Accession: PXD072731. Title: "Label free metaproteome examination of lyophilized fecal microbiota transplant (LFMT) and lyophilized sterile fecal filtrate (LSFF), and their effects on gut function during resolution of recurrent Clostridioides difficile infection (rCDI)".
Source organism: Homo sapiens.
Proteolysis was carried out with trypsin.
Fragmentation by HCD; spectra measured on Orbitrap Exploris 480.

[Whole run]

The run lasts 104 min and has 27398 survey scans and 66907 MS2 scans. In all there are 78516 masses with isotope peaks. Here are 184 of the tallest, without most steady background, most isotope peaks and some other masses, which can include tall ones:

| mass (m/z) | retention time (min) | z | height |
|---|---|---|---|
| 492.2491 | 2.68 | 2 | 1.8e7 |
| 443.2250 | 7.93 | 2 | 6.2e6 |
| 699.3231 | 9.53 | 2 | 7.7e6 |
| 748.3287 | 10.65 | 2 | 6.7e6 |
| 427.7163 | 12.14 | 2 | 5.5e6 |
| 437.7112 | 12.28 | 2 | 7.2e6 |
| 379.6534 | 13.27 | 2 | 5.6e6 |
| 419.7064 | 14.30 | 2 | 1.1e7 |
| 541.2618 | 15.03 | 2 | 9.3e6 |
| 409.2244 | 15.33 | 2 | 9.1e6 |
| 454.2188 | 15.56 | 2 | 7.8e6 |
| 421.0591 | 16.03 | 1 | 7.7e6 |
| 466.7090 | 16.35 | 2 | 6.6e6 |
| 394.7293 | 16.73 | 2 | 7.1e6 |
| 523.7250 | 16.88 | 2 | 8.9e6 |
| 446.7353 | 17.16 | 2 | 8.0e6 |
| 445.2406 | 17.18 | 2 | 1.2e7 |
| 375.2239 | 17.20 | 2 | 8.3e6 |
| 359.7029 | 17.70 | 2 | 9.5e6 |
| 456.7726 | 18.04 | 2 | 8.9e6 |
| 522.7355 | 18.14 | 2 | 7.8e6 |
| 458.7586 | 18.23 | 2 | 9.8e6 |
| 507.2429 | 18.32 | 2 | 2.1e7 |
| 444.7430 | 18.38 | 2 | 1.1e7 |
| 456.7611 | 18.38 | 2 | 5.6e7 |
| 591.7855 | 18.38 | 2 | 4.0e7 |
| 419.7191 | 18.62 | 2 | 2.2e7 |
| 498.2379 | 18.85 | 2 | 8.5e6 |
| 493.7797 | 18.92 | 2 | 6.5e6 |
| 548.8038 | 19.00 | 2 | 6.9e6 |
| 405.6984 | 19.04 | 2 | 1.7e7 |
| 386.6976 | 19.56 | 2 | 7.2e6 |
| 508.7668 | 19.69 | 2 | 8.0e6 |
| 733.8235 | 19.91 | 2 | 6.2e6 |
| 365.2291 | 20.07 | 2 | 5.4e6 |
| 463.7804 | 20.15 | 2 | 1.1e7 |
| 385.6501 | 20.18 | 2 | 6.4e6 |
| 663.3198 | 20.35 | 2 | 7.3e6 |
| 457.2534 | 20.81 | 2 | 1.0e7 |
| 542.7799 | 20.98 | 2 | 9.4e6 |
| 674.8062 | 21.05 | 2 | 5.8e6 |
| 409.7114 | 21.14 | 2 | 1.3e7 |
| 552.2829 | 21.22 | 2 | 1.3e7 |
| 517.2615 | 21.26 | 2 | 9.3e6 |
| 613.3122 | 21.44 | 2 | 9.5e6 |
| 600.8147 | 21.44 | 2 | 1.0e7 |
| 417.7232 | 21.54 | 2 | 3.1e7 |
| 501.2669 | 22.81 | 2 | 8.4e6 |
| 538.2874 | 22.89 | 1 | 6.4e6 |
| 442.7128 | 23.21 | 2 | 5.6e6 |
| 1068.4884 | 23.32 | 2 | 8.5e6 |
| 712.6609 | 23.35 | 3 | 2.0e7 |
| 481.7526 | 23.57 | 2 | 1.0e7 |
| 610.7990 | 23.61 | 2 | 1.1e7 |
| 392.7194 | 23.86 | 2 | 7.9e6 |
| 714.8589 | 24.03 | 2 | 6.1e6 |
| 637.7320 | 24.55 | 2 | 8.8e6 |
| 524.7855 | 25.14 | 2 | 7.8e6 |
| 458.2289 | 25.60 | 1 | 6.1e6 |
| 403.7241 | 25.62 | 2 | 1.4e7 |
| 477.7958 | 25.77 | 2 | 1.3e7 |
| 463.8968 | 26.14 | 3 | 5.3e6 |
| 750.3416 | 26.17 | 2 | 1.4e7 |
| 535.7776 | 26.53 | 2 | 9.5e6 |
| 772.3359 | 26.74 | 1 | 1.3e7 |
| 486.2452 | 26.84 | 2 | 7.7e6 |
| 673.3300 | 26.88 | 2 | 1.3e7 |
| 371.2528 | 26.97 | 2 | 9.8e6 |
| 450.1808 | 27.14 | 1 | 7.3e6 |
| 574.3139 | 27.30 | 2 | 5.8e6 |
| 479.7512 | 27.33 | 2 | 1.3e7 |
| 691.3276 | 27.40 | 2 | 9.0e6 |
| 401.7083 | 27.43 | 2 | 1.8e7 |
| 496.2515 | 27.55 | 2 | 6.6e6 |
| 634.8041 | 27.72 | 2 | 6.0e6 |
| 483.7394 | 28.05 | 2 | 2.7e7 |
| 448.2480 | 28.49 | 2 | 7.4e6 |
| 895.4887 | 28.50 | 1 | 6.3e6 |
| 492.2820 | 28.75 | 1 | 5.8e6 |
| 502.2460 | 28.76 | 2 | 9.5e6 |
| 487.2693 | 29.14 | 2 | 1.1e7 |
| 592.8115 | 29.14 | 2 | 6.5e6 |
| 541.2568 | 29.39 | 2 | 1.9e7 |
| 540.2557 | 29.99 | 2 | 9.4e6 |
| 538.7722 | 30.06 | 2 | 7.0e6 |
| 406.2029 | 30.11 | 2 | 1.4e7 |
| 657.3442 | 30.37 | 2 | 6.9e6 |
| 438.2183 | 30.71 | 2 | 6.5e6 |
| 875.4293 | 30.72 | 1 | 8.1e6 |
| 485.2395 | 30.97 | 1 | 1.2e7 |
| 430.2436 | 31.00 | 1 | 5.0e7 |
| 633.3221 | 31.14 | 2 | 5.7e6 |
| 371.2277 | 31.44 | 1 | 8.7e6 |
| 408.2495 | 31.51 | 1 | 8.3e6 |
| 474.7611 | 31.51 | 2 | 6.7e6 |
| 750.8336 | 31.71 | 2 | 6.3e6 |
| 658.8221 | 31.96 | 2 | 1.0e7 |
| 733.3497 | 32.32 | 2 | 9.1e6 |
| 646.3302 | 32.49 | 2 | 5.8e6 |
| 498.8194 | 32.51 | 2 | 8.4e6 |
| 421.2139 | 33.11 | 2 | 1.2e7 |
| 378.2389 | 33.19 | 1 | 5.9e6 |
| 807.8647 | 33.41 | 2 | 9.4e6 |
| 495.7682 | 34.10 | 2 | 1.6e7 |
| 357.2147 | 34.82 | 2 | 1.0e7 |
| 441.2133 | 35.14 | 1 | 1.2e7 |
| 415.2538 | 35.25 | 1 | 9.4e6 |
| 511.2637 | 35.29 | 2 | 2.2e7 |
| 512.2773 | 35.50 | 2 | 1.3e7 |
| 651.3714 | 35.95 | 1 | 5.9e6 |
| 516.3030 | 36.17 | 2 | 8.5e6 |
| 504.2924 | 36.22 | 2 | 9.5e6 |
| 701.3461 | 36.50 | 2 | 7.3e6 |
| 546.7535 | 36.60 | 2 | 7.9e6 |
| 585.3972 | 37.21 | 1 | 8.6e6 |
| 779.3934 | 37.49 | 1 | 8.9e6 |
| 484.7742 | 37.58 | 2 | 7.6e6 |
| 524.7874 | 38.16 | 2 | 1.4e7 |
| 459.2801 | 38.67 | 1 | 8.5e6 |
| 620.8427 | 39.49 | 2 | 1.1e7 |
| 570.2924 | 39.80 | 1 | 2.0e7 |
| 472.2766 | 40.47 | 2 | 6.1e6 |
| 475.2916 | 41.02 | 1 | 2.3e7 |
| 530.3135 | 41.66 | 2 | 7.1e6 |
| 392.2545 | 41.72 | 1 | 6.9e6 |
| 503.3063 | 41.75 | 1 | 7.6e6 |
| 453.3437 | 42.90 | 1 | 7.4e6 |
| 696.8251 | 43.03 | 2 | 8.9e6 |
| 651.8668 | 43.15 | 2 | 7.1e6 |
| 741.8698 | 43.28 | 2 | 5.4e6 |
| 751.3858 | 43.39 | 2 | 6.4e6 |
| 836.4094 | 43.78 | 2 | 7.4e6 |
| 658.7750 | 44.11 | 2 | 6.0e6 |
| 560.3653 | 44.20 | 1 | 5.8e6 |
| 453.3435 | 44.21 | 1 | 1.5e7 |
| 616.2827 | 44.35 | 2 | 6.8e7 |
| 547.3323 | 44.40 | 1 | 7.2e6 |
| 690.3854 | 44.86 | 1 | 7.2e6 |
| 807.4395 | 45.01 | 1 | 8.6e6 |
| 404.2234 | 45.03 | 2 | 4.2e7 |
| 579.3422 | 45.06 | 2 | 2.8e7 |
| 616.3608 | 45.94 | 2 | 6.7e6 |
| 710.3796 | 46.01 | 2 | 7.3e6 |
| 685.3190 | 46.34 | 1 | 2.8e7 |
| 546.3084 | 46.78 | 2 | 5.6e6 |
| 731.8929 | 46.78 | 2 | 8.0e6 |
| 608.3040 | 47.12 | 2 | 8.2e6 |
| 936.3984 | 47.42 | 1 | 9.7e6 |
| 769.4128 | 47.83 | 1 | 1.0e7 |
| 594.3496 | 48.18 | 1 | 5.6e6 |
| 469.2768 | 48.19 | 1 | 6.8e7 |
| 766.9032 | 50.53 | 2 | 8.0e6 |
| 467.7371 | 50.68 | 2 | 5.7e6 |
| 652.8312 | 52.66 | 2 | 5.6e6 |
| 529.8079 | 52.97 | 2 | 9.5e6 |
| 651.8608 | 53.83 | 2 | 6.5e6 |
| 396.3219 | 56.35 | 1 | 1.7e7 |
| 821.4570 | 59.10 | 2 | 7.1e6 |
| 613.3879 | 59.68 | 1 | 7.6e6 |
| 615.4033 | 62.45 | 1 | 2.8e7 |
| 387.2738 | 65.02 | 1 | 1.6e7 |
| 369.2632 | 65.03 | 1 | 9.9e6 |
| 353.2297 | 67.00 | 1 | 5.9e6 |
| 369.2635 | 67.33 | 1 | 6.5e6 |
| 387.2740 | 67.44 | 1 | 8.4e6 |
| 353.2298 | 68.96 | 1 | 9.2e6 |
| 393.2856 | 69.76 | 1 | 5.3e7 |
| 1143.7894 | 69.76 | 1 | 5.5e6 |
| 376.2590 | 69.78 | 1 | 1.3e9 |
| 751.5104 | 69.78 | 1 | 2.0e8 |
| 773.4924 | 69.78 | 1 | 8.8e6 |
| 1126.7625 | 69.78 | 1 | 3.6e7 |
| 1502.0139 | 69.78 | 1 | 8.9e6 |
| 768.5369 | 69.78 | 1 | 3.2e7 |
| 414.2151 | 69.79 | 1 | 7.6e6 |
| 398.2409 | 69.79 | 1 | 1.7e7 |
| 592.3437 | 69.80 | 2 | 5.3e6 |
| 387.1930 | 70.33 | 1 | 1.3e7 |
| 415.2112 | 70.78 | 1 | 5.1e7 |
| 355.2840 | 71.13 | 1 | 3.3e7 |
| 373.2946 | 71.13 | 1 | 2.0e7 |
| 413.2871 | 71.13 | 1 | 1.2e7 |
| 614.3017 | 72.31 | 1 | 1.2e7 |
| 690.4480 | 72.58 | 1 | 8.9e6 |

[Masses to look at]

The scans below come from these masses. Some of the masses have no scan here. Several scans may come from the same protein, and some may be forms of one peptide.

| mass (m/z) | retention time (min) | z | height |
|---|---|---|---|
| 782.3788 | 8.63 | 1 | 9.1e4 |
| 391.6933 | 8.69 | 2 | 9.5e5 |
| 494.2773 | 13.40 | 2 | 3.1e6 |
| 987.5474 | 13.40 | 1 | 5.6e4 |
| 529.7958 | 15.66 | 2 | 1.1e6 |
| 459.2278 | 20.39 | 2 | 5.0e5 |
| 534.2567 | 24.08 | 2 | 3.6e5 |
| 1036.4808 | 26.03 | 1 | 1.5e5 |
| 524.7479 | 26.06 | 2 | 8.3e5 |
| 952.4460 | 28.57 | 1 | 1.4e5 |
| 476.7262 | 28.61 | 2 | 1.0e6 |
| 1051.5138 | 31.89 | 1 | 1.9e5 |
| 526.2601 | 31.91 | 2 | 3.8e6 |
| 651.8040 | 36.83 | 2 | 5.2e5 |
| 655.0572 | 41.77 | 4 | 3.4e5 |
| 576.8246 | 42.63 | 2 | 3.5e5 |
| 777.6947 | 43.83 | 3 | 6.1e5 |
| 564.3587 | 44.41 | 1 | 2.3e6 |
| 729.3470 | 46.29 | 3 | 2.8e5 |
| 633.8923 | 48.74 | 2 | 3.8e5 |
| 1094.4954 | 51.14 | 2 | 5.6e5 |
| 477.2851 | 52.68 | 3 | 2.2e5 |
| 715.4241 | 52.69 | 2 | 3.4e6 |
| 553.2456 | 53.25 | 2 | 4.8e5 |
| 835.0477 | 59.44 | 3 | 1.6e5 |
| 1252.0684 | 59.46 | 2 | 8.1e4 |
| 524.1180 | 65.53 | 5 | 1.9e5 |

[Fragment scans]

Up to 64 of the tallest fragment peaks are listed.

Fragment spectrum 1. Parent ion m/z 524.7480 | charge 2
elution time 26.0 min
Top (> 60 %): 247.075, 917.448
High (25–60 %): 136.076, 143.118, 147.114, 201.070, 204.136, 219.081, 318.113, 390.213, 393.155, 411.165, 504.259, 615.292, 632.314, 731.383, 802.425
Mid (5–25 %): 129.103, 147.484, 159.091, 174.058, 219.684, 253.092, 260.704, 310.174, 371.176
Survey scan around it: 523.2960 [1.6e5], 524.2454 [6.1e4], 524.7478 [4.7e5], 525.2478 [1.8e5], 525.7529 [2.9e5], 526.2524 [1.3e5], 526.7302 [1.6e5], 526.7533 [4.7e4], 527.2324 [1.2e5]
Assigned peaks: 147.11: y1 +K; 204.14: y2 +G; 390.21: y3 +W; 504.26: y4 +N; 632.31: y5 +Q; 731.38: y6 +V; 802.43: y7 +A; 917.45: y8 +D; 247.08: b2 +MD; 318.11: b3 +A; 129.10: y1-H2O; 615.29: y5-NH3; 219.08: a2; 159.09: imm W
Candidate: MDAVQNWGK
Chance of being right: 0.99

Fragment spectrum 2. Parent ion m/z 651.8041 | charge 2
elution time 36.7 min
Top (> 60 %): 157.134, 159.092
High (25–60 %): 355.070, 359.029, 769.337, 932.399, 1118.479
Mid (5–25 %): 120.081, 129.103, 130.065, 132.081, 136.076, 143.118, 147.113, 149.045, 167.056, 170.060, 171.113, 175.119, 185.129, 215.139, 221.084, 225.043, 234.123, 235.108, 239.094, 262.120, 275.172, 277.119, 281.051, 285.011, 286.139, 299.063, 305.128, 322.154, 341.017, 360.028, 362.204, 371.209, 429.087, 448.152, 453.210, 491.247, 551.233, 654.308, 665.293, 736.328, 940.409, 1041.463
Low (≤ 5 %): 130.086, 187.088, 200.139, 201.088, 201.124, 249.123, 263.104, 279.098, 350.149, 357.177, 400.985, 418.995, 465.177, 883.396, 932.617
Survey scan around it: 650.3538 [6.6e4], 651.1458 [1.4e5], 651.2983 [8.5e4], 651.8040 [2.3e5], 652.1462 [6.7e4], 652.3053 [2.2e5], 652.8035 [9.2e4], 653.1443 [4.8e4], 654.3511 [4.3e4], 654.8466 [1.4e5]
Assigned peaks: 147.11: y1 +K; 275.17: y3 +GA; 362.20: y4 +S; 491.25: y5 +E; 654.31: y6 +Y; 769.34: y7 +D; 932.40: y8 +Y; 1118.48: y9 +W; 185.13: b2 +AI; 371.21: b3 +W; 129.10: y1-H2O; 130.09: y1-NH3; 200.14: y2-H2O; 201.12: y2-NH3; 551.23: y9-NH3^2; 157.13: a2; 279.10: YD internal; 322.15: WY-CO internal; 350.15: WY internal; 465.18: WYD internal; 136.08: imm Y; 159.09: imm W
Candidate: AIWYDYESGAK
Chance of being right: 0.99

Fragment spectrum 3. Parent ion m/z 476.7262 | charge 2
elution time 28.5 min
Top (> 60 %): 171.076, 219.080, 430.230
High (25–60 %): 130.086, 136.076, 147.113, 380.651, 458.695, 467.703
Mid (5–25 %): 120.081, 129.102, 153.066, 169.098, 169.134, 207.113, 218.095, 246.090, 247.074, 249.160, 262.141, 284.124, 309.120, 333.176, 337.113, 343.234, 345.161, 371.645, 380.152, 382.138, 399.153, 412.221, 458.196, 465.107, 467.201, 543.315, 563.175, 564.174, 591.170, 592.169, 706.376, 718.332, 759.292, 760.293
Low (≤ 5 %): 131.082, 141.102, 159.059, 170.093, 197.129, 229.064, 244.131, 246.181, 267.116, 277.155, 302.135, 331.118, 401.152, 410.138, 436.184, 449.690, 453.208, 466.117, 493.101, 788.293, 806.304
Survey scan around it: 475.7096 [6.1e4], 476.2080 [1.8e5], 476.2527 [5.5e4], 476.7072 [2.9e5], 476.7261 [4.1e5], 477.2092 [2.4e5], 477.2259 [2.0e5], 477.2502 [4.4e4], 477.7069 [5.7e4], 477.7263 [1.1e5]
Assigned peaks: 147.11: y1 +K; 262.14: y2 +D; 333.18: y3 +A; 430.23: y4 +P; 543.32: y5 +L; 706.38: y6 +Y; 247.07: b2 +DM; 410.14: b3 +Y; 129.10: y1-H2O; 130.09: y1-NH3; 244.13: y2-H2O; 412.22: y4-H2O; 229.06: b2-H2O; 219.08: a2; 141.10: PA-CO internal; 169.10: PA internal; 249.16: YL-CO internal; 277.16: YL internal; 284.12: PAD internal; 136.08: imm Y
Candidate: DMYLPADK
Chance of being right: 0.99

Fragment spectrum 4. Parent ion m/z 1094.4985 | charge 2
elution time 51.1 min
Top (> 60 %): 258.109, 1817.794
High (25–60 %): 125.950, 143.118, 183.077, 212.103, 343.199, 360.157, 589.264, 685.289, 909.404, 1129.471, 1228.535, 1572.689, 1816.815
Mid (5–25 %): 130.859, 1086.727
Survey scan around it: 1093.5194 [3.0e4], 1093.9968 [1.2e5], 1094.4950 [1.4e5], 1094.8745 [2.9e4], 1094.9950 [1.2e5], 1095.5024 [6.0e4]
Assigned peaks: 685.29: y5; 1129.47: y9; 1228.54: y10 +V; 1572.69: y13 +DTQ; 1816.82: y15 +PF; 258.11: b3 +EAG; 183.08: b2-H2O; 360.16: PFD internal; 589.26: PFDTQ internal
Candidate: EAGIPFDTQVTDIDYMEDK with an M+1 precursor
Chance of being right: 0.90

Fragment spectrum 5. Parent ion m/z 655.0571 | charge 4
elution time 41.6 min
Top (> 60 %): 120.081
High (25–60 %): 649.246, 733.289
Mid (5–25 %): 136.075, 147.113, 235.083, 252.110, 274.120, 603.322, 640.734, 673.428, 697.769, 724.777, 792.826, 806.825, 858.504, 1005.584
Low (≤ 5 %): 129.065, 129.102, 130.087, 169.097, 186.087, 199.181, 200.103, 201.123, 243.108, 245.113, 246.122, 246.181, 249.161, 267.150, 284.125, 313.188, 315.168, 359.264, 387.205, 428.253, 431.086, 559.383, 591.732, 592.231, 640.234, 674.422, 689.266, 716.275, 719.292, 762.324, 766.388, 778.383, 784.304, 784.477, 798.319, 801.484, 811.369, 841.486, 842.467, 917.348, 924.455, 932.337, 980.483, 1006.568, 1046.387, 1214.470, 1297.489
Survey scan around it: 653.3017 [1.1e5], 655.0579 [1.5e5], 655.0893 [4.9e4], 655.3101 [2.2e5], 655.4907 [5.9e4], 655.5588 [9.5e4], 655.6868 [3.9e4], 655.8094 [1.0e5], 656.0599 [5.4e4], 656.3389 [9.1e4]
Assigned peaks: 147.11: y1 +K; 246.18: y2 +V; 359.26: y3 +L; 559.38: y5 +SL; 673.43: y6 +N; 801.48: y7 +Q; 858.50: y8 +G; 1005.58: y9 +F; 252.11: b2 +NH; 917.35: b8; 591.73: b10^2 +HQ; 1297.49: b11 +D; 649.25: b11^2; 697.77: b12^2 +P; 733.29: b13^2 +A; 806.83: b14^2 +F; 129.10: y1-H2O; 130.09: y1-NH3; 841.49: y8-NH3; 235.08: b2-NH3; 640.23: b11-H2O^2; 640.73: b11-NH3^2; 689.27: b12-NH3^2; 724.78: b13-NH3^2; 798.32: b14-NH3^2; 169.10: PA internal; 186.09: GQ internal; 201.12: SL internal; 243.11: QN internal; 284.13: DPA internal; 315.17: NSL internal; 428.25: NSLL internal; 120.08: imm F; 136.08: imm Y; 592.23: b10^2 13C
Candidate: NHNSDGYEHQDPAFFGQNSLLVK
Chance of being right: 0.99

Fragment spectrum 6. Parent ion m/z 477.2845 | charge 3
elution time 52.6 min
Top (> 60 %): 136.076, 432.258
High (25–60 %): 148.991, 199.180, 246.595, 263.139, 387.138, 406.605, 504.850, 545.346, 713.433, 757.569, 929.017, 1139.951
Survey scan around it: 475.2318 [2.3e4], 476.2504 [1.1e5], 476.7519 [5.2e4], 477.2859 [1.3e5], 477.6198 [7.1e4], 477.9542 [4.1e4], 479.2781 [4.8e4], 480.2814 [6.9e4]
Assigned peaks: 432.26: y4; 545.35: y5 +I; 713.43: y7 +PA; 263.14: b2 +YV; 136.08: imm Y
Candidate: YVIILDPAISIGR
Chance of being right: 0.90

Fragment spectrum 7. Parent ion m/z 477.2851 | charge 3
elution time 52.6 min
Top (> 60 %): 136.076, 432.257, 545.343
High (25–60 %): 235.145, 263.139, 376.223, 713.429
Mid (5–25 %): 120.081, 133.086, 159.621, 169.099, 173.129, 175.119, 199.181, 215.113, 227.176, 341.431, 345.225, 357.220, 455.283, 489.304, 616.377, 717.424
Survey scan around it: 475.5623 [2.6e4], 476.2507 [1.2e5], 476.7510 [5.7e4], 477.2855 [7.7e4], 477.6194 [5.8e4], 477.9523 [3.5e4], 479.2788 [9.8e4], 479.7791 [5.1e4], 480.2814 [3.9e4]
The same precursor as scan 6 and at about the same time. Recurring here: that scan's b2, y4, y5 and y7.
Assigned peaks: 175.12: y1 +R; 345.23: y3 +IG; 432.26: y4 +S; 545.34: y5 +I; 616.38: y6 +A; 713.43: y7 +P; 357.22: y7^2; 263.14: b2 +YV; 376.22: b3 +I; 489.30: b4 +I; 717.42: b6 +LD; 215.11: y2-NH3; 235.15: a2; 169.10: PA internal; 199.18: II-CO internal; 227.18: II internal; 136.08: imm Y
Candidate: YVIILDPAISIGR
Chance of being right: 0.99

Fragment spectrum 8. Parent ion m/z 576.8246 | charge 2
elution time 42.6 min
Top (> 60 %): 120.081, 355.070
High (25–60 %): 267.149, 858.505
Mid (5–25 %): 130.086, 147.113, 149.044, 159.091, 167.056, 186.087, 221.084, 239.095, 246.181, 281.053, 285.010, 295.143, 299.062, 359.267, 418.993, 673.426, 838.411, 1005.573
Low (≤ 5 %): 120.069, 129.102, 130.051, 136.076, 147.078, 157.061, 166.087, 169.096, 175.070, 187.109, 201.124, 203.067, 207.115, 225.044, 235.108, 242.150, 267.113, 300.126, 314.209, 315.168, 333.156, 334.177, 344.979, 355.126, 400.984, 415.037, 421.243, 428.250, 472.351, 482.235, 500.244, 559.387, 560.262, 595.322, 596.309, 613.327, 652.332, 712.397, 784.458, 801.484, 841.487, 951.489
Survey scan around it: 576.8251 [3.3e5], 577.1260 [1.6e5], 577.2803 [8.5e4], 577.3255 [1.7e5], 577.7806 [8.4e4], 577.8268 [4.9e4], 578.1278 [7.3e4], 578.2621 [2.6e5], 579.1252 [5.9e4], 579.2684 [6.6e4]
Relative to scan 5, the neutral mass is about 1464.56 Da lighter. The peaks in common include scan 5's y1, y2, y3, y5, y6, y7, y8 and y9.
Assigned peaks: 147.11: y1 +K; 246.18: y2 +V; 359.27: y3 +L; 472.35: y4 +L; 559.39: y5 +S; 673.43: y6 +N; 801.48: y7 +Q; 858.51: y8 +G; 1005.57: y9 +F; 295.14: b2 +FF; 129.10: y1-H2O; 130.09: y1-NH3; 784.46: y7-NH3; 421.24: y8-NH3^2; 267.15: a2; 186.09: GQ internal; 201.12: SL internal; 314.21: SLL internal; 315.17: NSL internal; 333.16: FGQ internal; 428.25: NSLL internal; 120.08: imm F
Candidate: FFGQNSLLVK
Chance of being right: 0.99

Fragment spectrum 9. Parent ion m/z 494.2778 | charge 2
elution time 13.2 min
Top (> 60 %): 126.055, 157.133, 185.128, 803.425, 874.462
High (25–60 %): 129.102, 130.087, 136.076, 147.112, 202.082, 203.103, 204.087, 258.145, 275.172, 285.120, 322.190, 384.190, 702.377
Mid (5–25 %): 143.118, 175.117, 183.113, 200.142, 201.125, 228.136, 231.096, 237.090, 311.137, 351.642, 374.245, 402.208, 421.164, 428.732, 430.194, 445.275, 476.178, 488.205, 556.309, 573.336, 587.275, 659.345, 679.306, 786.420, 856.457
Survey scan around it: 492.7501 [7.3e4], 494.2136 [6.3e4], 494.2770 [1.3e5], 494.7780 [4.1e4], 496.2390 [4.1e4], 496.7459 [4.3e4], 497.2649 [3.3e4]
Assigned peaks: 147.11: y1 +K; 275.17: y2 +Q; 445.28: y4 +AV; 573.34: y5 +Q; 702.38: y6 +E; 803.43: y7 +T; 874.46: y8 +A; 185.13: b2 +IA; 129.10: y1-H2O; 130.09: y1-NH3; 258.15: y2-NH3; 556.31: y5-NH3; 856.46: y8-H2O; 428.73: y8-H2O^2; 157.13: a2; 203.10: TE-CO internal; 228.14: VQ internal; 231.10: TE internal; 430.19: ATEQ internal
Candidate: IATEQAVQK
Chance of being right: 0.99

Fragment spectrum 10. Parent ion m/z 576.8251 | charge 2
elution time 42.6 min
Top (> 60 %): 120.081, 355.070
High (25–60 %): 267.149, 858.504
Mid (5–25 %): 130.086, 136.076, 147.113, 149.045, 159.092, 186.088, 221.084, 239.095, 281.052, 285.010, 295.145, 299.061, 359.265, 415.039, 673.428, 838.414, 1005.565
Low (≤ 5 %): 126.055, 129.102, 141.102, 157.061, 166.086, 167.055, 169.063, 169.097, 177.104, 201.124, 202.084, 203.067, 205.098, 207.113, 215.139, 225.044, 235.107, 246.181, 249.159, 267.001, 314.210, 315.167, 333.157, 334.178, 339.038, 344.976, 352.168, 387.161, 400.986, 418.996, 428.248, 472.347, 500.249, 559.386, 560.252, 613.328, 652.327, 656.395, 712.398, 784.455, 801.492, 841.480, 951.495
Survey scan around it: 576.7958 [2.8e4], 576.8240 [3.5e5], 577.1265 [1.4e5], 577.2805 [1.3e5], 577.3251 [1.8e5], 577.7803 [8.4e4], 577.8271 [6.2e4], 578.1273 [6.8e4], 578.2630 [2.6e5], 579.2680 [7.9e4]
Same precursor as scan 8 and at about the same time. The peaks in common include scan 8's y2, y3, y4, y5, y6, y7, y8 and y9.
Assigned peaks: 147.11: y1 +K; 246.18: y2 +V; 359.27: y3 +L; 472.35: y4 +L; 559.39: y5 +S; 673.43: y6 +N; 801.49: y7 +Q; 858.50: y8 +G; 1005.57: y9 +F; 295.15: b2 +FF; 352.17: b3 +G; 129.10: y1-H2O; 130.09: y1-NH3; 656.40: y6-NH3; 784.46: y7-NH3; 841.48: y8-NH3; 267.15: a2; 177.10: FG-CO internal; 186.09: GQ internal; 201.12: SL internal; 202.08: NS internal; 205.10: FG internal; 314.21: SLL internal; 315.17: NSL internal; 333.16: FGQ internal; 387.16: GQNS internal; 428.25: NSLL internal; 120.08: imm F
Candidate: FFGQNSLLVK
Chance of being right: 0.99

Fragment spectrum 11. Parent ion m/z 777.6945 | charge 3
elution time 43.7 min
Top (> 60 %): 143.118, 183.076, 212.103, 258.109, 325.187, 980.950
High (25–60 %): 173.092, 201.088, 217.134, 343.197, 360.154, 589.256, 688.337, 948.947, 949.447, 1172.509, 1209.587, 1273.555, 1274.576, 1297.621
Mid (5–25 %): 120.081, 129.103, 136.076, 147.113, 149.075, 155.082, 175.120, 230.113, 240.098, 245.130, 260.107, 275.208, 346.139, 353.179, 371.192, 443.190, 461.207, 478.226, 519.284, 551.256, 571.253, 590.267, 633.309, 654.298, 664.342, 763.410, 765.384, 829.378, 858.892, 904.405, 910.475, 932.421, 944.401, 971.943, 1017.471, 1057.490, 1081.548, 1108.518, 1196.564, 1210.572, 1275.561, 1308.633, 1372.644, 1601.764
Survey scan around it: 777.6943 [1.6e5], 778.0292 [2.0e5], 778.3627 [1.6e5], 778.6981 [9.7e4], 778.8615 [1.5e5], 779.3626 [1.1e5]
Assigned peaks: 147.11: y1 +K; 275.21: y2 +K; 519.28: y4 +ED; 829.38: y6 +YM[Oxidation]; 944.40: y7 +D; 1057.49: y8 +I; 1172.51: y9 +D; 1273.56: y10 +T; 1372.64: y11 +V; 1601.76: y13 +TQ; 858.89: y14^2 +D; 932.42: y15^2 +F; 980.95: y16^2 +P; 201.09: b2 +EA; 258.11: b3 +G; 371.19: b4 +I; 1274.58: b12; 129.10: y1-H2O; 765.38: y6-CH4SO; 1108.52: y9-CH4SO; 1308.63: y11-CH4SO; 948.95: y16-CH4SO^2; 971.94: y16-H2O^2; 183.08: b2-H2O; 240.10: b3-H2O; 353.18: b4-H2O; 173.09: a2; 230.11: a3; 343.20: a4; 217.13: PF-CO internal; 245.13: PF internal; 360.15: PFD internal; 120.08: imm F; 136.08: imm Y; 949.45: y16-CH4SO^2 13C
Candidate: EAGIPFDTQVTDIDYM[Oxidation]EDKK
Chance of being right: 0.99

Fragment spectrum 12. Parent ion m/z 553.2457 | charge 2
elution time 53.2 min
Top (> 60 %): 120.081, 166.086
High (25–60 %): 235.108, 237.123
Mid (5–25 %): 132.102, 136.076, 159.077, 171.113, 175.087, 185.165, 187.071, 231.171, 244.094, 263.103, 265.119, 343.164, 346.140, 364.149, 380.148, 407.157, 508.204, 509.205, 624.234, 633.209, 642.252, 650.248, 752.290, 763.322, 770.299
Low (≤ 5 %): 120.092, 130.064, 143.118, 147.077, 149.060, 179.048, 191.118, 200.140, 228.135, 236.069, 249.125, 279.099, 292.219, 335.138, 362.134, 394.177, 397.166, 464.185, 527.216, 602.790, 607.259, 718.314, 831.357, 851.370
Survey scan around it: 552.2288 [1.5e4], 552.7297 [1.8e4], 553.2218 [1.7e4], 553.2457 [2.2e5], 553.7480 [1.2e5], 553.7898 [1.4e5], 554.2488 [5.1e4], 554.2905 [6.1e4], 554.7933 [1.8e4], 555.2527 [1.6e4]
Assigned peaks: 166.09: y1 +F; 237.12: y2 +A; 263.10: b2 +DF; 364.15: b3 +T; 527.22: b4 +Y; 770.30: b6 +DQ; 346.14: b3-H2O; 509.21: b4-H2O; 624.23: b5-H2O; 752.29: b6-H2O; 851.37: b7-H2O; 235.11: a2; 143.12: VA-CO internal; 171.11: VA internal; 200.14: QV-CO internal; 228.14: QV internal; 244.09: DQ internal; 249.13: FT internal; 265.12: TY internal; 279.10: YD internal; 362.13: TYD-H2O internal; 380.15: TYD internal; 407.16: YDQ internal; 508.20: TYDQ internal; 120.08: imm F; 136.08: imm Y
Candidate: DFTYDQVAF
Chance of being right: 0.99

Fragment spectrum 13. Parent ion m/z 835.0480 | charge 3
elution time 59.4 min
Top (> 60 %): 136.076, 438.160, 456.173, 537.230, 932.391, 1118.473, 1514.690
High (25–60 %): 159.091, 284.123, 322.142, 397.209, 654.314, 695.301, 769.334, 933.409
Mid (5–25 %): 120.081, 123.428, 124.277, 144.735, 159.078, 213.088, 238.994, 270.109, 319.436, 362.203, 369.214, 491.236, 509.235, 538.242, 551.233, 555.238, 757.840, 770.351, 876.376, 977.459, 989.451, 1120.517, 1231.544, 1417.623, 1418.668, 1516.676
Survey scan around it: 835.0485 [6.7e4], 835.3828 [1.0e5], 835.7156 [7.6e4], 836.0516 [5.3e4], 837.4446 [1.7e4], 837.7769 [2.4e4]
Relative to scan 2, this peptide measures about 1200.53 Da heavier. Shared peaks include that scan's y4, y6, y7, y8 and y9.
Assigned peaks: 362.20: y4; 654.31: y6 +YE; 769.33: y7 +D; 932.39: y8 +Y; 1118.47: y9 +W; 1231.54: y10 +I; 1417.62: y12 +DA; 1514.69: y13 +P; 757.84: y13^2; 456.17: b5; 555.24: b6 +V; 876.38: b9 +SAY; 989.45: b10 +I; 551.23: y9-NH3^2; 438.16: b5-H2O; 537.23: b6-H2O; 695.30: b8-H2O; 159.08: SA internal; 213.09: PD internal; 284.12: PDA internal; 397.21: IPDA internal; 136.08: imm Y; 159.09: imm W
Candidate: [Gln->pyro-Glu]-QGADTVSAYIPDAIWYDYESGAK
Chance of being right: 0.99

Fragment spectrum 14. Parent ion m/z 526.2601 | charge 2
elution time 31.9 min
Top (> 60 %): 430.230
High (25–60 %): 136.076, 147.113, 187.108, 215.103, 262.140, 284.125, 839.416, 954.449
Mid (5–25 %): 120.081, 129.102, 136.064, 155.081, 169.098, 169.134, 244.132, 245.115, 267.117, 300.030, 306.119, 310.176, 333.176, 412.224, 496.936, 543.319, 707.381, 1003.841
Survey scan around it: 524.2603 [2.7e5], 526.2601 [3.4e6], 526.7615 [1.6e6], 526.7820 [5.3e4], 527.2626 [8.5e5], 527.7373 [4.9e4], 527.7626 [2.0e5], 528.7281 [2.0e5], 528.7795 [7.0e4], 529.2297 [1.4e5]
Relative to scan 3, this peptide measures about 99.07 Da heavier. The peaks in common include that scan's y1, y2, y3, y4 and y5.
Assigned peaks: 147.11: y1 +K; 262.14: y2 +D; 333.18: y3 +A; 430.23: y4 +P; 543.32: y5 +L; 215.10: b2 +VD; 129.10: y1-H2O; 244.13: y2-H2O; 245.12: y2-NH3; 412.22: y4-H2O; 187.11: a2; 169.10: PA internal; 284.13: PAD internal; 136.08: imm Y
Candidate: VDMYLPADK
Chance of being right: 0.99

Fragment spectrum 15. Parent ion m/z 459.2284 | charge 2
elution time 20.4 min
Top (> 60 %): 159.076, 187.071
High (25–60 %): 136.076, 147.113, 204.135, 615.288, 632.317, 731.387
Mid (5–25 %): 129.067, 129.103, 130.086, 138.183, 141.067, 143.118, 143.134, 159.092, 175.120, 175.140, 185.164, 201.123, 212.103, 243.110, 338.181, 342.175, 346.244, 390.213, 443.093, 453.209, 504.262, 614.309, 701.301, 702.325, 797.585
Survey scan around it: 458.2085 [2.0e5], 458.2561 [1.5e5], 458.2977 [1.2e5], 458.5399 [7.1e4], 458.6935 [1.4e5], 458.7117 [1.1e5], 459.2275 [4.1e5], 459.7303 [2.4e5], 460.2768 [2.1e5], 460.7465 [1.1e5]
Compared with scan 1, the neutral mass is about 131.04 Da lighter. The peaks in common include that scan's y1, y2, y3, y4, y5 and y6. Shifted by that mass: that scan's b3 to 187.07 (b2 here).
Assigned peaks: 147.11: y1 +K; 204.14: y2 +G; 390.21: y3 +W; 504.26: y4 +N; 632.32: y5 +Q; 731.39: y6 +V; 187.07: b2 +DA; 129.10: y1-H2O; 130.09: y1-NH3; 615.29: y5-NH3; 159.08: a2; 243.11: QN internal; 159.09: imm W
Candidate: DAVQNWGK
Chance of being right: 0.99

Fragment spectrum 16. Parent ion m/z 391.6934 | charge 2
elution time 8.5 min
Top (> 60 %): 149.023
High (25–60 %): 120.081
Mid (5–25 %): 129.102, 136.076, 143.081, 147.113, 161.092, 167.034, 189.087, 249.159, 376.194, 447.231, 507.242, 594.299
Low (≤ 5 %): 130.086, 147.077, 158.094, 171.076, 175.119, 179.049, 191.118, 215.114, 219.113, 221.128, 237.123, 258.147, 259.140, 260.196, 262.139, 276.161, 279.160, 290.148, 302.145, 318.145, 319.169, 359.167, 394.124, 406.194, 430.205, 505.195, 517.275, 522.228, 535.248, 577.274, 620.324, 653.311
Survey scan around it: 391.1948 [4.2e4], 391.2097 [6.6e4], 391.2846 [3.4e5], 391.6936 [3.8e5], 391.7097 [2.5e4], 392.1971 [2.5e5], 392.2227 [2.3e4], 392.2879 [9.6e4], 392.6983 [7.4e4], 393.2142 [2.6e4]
Assigned peaks: 175.12: y1 +R; 319.17: y3 +SG; 376.19: y4 +G; 447.23: y5 +A; 594.30: y6 +F; 189.09: b2 +ST; 158.09: y1-NH3; 215.11: y2-NH3; 302.15: y3-NH3; 359.17: y4-NH3; 430.21: y5-NH3; 577.27: y6-NH3; 171.08: b2-H2O; 318.15: b3-H2O; 161.09: a2; 120.08: imm F
Candidate: STFAGSGR
Chance of being right: 0.99

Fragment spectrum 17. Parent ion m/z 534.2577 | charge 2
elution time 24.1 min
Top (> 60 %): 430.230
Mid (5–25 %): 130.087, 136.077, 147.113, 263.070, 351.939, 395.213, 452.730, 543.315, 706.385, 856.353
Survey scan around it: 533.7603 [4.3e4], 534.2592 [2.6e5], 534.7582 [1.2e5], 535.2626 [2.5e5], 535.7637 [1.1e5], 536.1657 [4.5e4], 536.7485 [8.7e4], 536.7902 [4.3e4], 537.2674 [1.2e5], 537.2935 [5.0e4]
Relative to scan 14, the neutral mass is about 16.00 Da heavier. The peaks in common include scan 14's y1, y4 and y5.
Assigned peaks: 147.11: y1 +K; 430.23: y4 +PAD; 543.32: y5 +L; 706.39: y6 +Y; 130.09: y1-NH3; 263.07: DM[Oxidation] internal; 136.08: imm Y
Candidate: VDM[Oxidation]YLPADK
Chance of being right: 0.99

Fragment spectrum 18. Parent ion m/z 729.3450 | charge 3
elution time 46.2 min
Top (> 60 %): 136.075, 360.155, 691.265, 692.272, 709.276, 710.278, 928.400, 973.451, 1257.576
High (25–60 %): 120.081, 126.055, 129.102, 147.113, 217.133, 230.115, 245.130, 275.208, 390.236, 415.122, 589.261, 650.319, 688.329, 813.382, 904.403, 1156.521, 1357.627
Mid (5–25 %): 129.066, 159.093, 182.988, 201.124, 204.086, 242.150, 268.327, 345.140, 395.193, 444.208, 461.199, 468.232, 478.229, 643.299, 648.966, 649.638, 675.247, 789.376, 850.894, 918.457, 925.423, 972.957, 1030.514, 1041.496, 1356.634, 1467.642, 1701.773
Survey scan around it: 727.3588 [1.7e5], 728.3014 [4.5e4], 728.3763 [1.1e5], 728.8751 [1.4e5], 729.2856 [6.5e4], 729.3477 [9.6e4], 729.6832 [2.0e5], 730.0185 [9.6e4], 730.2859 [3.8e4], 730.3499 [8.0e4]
Assigned peaks: 147.11: y1 +K; 275.21: y2 +K; 390.24: y3 +D; 650.32: y5 +ME; 813.38: y6 +Y; 928.40: y7 +D; 1041.50: y8 +I; 1156.52: y9 +D; 1257.58: y10 +T; 1356.63: y11 +V; 850.89: y14^2 +DTQ; 972.96: y16^2 +PF; 648.97: y16^3; 129.07: b2 +AG; 242.15: b3 +I; 1030.51: b10; 129.10: y1-H2O; 345.14: DTQ internal; 360.16: PFD internal; 444.21: DTQV internal; 589.26: PFDTQ internal; 688.33: PFDTQV internal; 120.08: imm F; 136.08: imm Y; 1357.63: y11 13C
Candidate: AGIPFDTQVTDIDYMEDKK
Chance of being right: 0.90

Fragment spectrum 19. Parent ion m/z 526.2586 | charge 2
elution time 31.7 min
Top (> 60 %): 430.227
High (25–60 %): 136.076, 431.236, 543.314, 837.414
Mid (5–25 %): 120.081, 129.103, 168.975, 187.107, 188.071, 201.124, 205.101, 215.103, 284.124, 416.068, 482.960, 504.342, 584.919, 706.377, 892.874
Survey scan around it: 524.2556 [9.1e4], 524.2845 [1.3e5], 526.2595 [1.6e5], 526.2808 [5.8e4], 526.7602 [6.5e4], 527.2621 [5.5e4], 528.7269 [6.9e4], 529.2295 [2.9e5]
The same precursor as scan 14 and at about the same time. Recurring here: that scan's b2, y4 and y5.
Assigned peaks: 430.23: y4; 543.31: y5 +L; 706.38: y6 +Y; 837.41: y7 +M; 215.10: b2 +VD; 129.10: y1-H2O; 187.11: a2; 284.12: PAD internal; 136.08: imm Y
Candidate: VDMYLPADK
Chance of being right: 0.99

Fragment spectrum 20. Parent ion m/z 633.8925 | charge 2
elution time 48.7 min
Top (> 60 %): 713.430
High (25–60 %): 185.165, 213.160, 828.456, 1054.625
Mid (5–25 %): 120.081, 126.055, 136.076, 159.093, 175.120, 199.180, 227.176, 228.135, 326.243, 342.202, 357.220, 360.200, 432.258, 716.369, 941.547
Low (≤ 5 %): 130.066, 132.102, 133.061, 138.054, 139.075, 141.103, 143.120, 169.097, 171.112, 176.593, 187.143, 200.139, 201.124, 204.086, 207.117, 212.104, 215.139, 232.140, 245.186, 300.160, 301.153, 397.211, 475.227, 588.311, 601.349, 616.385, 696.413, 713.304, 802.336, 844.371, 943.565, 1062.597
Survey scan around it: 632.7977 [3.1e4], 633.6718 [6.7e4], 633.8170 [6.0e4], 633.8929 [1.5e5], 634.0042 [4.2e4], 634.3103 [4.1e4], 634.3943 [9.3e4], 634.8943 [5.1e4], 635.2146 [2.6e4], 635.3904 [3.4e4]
Against scan 7, this peptide measures about 163.06 Da lighter. The peaks in common include scan 7's y1, y4, y6, y7 and y7^2. Shifted by that mass: scan 7's b3 to 213.16 (b2 here), b4 to 326.24 (b3 here).
Assigned peaks: 175.12: y1 +R; 232.14: y2 +G; 432.26: y4 +SI; 616.39: y6 +AI; 713.43: y7 +P; 357.22: y7^2; 828.46: y8 +D; 941.55: y9 +L; 1054.63: y10 +I; 213.16: b2 +VI; 326.24: b3 +I; 696.41: y7-NH3; 185.17: a2; 141.10: PA-CO internal; 169.10: PA internal; 171.11: IG internal; 199.18: II-CO internal; 201.12: IS internal; 227.18: II internal; 342.20: ILD internal; 397.21: LDPA internal
Candidate: VIILDPAISIGR
Chance of being right: 0.99

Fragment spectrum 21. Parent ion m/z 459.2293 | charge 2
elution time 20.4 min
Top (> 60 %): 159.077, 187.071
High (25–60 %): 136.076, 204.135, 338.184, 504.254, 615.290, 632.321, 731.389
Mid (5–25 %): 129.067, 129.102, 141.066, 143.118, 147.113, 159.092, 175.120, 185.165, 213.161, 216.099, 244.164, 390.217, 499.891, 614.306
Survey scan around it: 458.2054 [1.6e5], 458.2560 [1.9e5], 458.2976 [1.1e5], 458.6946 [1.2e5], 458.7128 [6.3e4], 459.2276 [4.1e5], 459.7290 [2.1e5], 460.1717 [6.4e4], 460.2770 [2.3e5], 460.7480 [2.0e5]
Same precursor as scan 15 and at about the same time. Shared peaks include that scan's b2, y1, y2, y3, y4, y5 and y6.
Assigned peaks: 147.11: y1 +K; 204.14: y2 +G; 390.22: y3 +W; 504.25: y4 +N; 632.32: y5 +Q; 731.39: y6 +V; 187.07: b2 +DA; 129.10: y1-H2O; 615.29: y5-NH3; 159.08: a2; 159.09: imm W
Candidate: DAVQNWGK
Chance of being right: 0.99

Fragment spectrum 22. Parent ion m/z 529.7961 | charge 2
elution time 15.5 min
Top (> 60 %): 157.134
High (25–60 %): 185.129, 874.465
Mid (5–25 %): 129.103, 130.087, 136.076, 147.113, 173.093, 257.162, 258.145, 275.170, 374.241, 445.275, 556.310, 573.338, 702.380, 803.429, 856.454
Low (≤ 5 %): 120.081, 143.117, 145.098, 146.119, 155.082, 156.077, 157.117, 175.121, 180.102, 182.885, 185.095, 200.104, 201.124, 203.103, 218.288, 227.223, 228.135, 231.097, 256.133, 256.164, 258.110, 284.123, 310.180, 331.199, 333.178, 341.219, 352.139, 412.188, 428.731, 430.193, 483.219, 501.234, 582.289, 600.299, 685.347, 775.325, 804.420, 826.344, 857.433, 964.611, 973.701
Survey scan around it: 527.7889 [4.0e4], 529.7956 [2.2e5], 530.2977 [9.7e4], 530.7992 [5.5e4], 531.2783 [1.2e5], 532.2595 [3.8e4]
Compared with scan 9, this peptide measures about 71.04 Da heavier. Shared peaks include scan 9's y1, y2, y4, y5, y6, y7 and y8. Shifted by that mass: scan 9's b2 to 256.16 (b3 here).
Assigned peaks: 147.11: y1 +K; 275.17: y2 +Q; 374.24: y3 +V; 445.28: y4 +A; 573.34: y5 +Q; 702.38: y6 +E; 803.43: y7 +T; 874.47: y8 +A; 185.13: b2 +AI; 256.16: b3 +A; 685.35: b7; 129.10: y1-H2O; 130.09: y1-NH3; 257.16: y2-H2O; 258.15: y2-NH3; 556.31: y5-NH3; 856.45: y8-H2O; 857.43: y8-NH3; 428.73: y8-H2O^2; 157.13: a2; 145.10: AT-CO internal; 155.08: AT-H2O internal; 173.09: AT internal; 200.10: QA internal; 203.10: TE-CO internal; 228.14: VQ internal; 231.10: TE internal; 258.11: EQ internal; 430.19: ATEQ internal
Candidate: AIATEQAVQK
Chance of being right: 0.99

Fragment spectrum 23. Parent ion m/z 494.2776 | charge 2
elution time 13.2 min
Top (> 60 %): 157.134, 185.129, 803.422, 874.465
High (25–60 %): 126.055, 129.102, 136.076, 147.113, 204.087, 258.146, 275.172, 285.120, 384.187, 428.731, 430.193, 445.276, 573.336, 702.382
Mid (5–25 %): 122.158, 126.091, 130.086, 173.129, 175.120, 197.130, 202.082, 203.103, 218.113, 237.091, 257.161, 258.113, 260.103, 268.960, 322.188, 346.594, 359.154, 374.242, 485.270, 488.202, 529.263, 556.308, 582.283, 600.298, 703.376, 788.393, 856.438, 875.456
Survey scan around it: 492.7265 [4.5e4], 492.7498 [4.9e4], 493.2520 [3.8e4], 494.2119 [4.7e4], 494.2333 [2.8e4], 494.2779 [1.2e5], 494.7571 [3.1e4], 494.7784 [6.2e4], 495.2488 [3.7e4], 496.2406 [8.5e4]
Same precursor as scan 9 and at about the same time. Recurring here: scan 9's b2, y1, y2, y4, y5, y6, y7 and y8.
Assigned peaks: 147.11: y1 +K; 275.17: y2 +Q; 374.24: y3 +V; 445.28: y4 +A; 573.34: y5 +Q; 702.38: y6 +E; 803.42: y7 +T; 874.47: y8 +A; 185.13: b2 +IA; 129.10: y1-H2O; 130.09: y1-NH3; 257.16: y2-H2O; 258.15: y2-NH3; 556.31: y5-NH3; 428.73: y8-H2O^2; 157.13: a2; 485.27: p-H2O^2; 359.15: TEQ internal; 430.19: ATEQ internal
Candidate: IATEQAVQK
Chance of being right: 0.99

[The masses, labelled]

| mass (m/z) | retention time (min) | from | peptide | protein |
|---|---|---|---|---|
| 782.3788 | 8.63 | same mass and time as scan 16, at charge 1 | STFAGSGR | SI |
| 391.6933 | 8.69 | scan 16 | STFAGSGR | SI |
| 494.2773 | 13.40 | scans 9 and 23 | IATEQAVQK | SI |
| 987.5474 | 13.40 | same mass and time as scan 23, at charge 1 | IATEQAVQK | SI |
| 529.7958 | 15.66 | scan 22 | AIATEQAVQK | SI |
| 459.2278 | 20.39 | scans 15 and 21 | DAVQNWGK | SI |
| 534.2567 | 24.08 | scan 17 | VDM[Oxidation]YLPADK | SI |
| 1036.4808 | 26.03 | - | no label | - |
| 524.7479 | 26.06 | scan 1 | MDAVQNWGK | SI |
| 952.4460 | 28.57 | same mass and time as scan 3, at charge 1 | DMYLPADK | SI |
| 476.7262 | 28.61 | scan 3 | DMYLPADK | SI |
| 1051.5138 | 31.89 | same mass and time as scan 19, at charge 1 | VDMYLPADK | SI |
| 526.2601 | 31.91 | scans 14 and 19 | VDMYLPADK | SI |
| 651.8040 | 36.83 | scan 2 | AIWYDYESGAK | SI |
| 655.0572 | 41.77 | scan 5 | NHNSDGYEHQDPAFFGQNSLLVK | SI |
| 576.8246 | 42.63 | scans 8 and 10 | FFGQNSLLVK | SI |
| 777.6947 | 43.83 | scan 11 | EAGIPFDTQVTDIDYM[Oxidation]EDKK | SI |
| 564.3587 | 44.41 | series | probably a PEG-type polymer or detergent, in a series with steps of C2H4O | - |
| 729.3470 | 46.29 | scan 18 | AGIPFDTQVTDIDYMEDKK | SI |
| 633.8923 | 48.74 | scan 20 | VIILDPAISIGR | SI |
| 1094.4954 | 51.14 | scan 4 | EAGIPFDTQVTDIDYMEDK with an M+1 precursor | SI |
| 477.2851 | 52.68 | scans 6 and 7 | YVIILDPAISIGR | SI |
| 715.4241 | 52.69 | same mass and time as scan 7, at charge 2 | YVIILDPAISIGR | SI |
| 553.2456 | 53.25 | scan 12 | DFTYDQVAF | SI |
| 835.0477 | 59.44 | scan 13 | [Gln->pyro-Glu]-QGADTVSAYIPDAIWYDYESGAK | SI |
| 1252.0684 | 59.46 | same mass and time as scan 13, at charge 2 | [Gln->pyro-Glu]-QGADTVSAYIPDAIWYDYESGAK | SI |
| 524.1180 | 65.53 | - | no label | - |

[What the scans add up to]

- Scans 1, 2, 3, 4, 5, 6, 7, 8, 9, 10, 11, 12, 13, 14, 15, 16, 17, 18, 19, 20, 21, 22 and 23: 17 peptides of Sucrase-isomaltase, intestinal (SI, P14410). These scans cover residues 377-405, 422-434, 546-554, 567-576, 589-596, 661-683, 748-770 and 778-786 of its 1827 residues.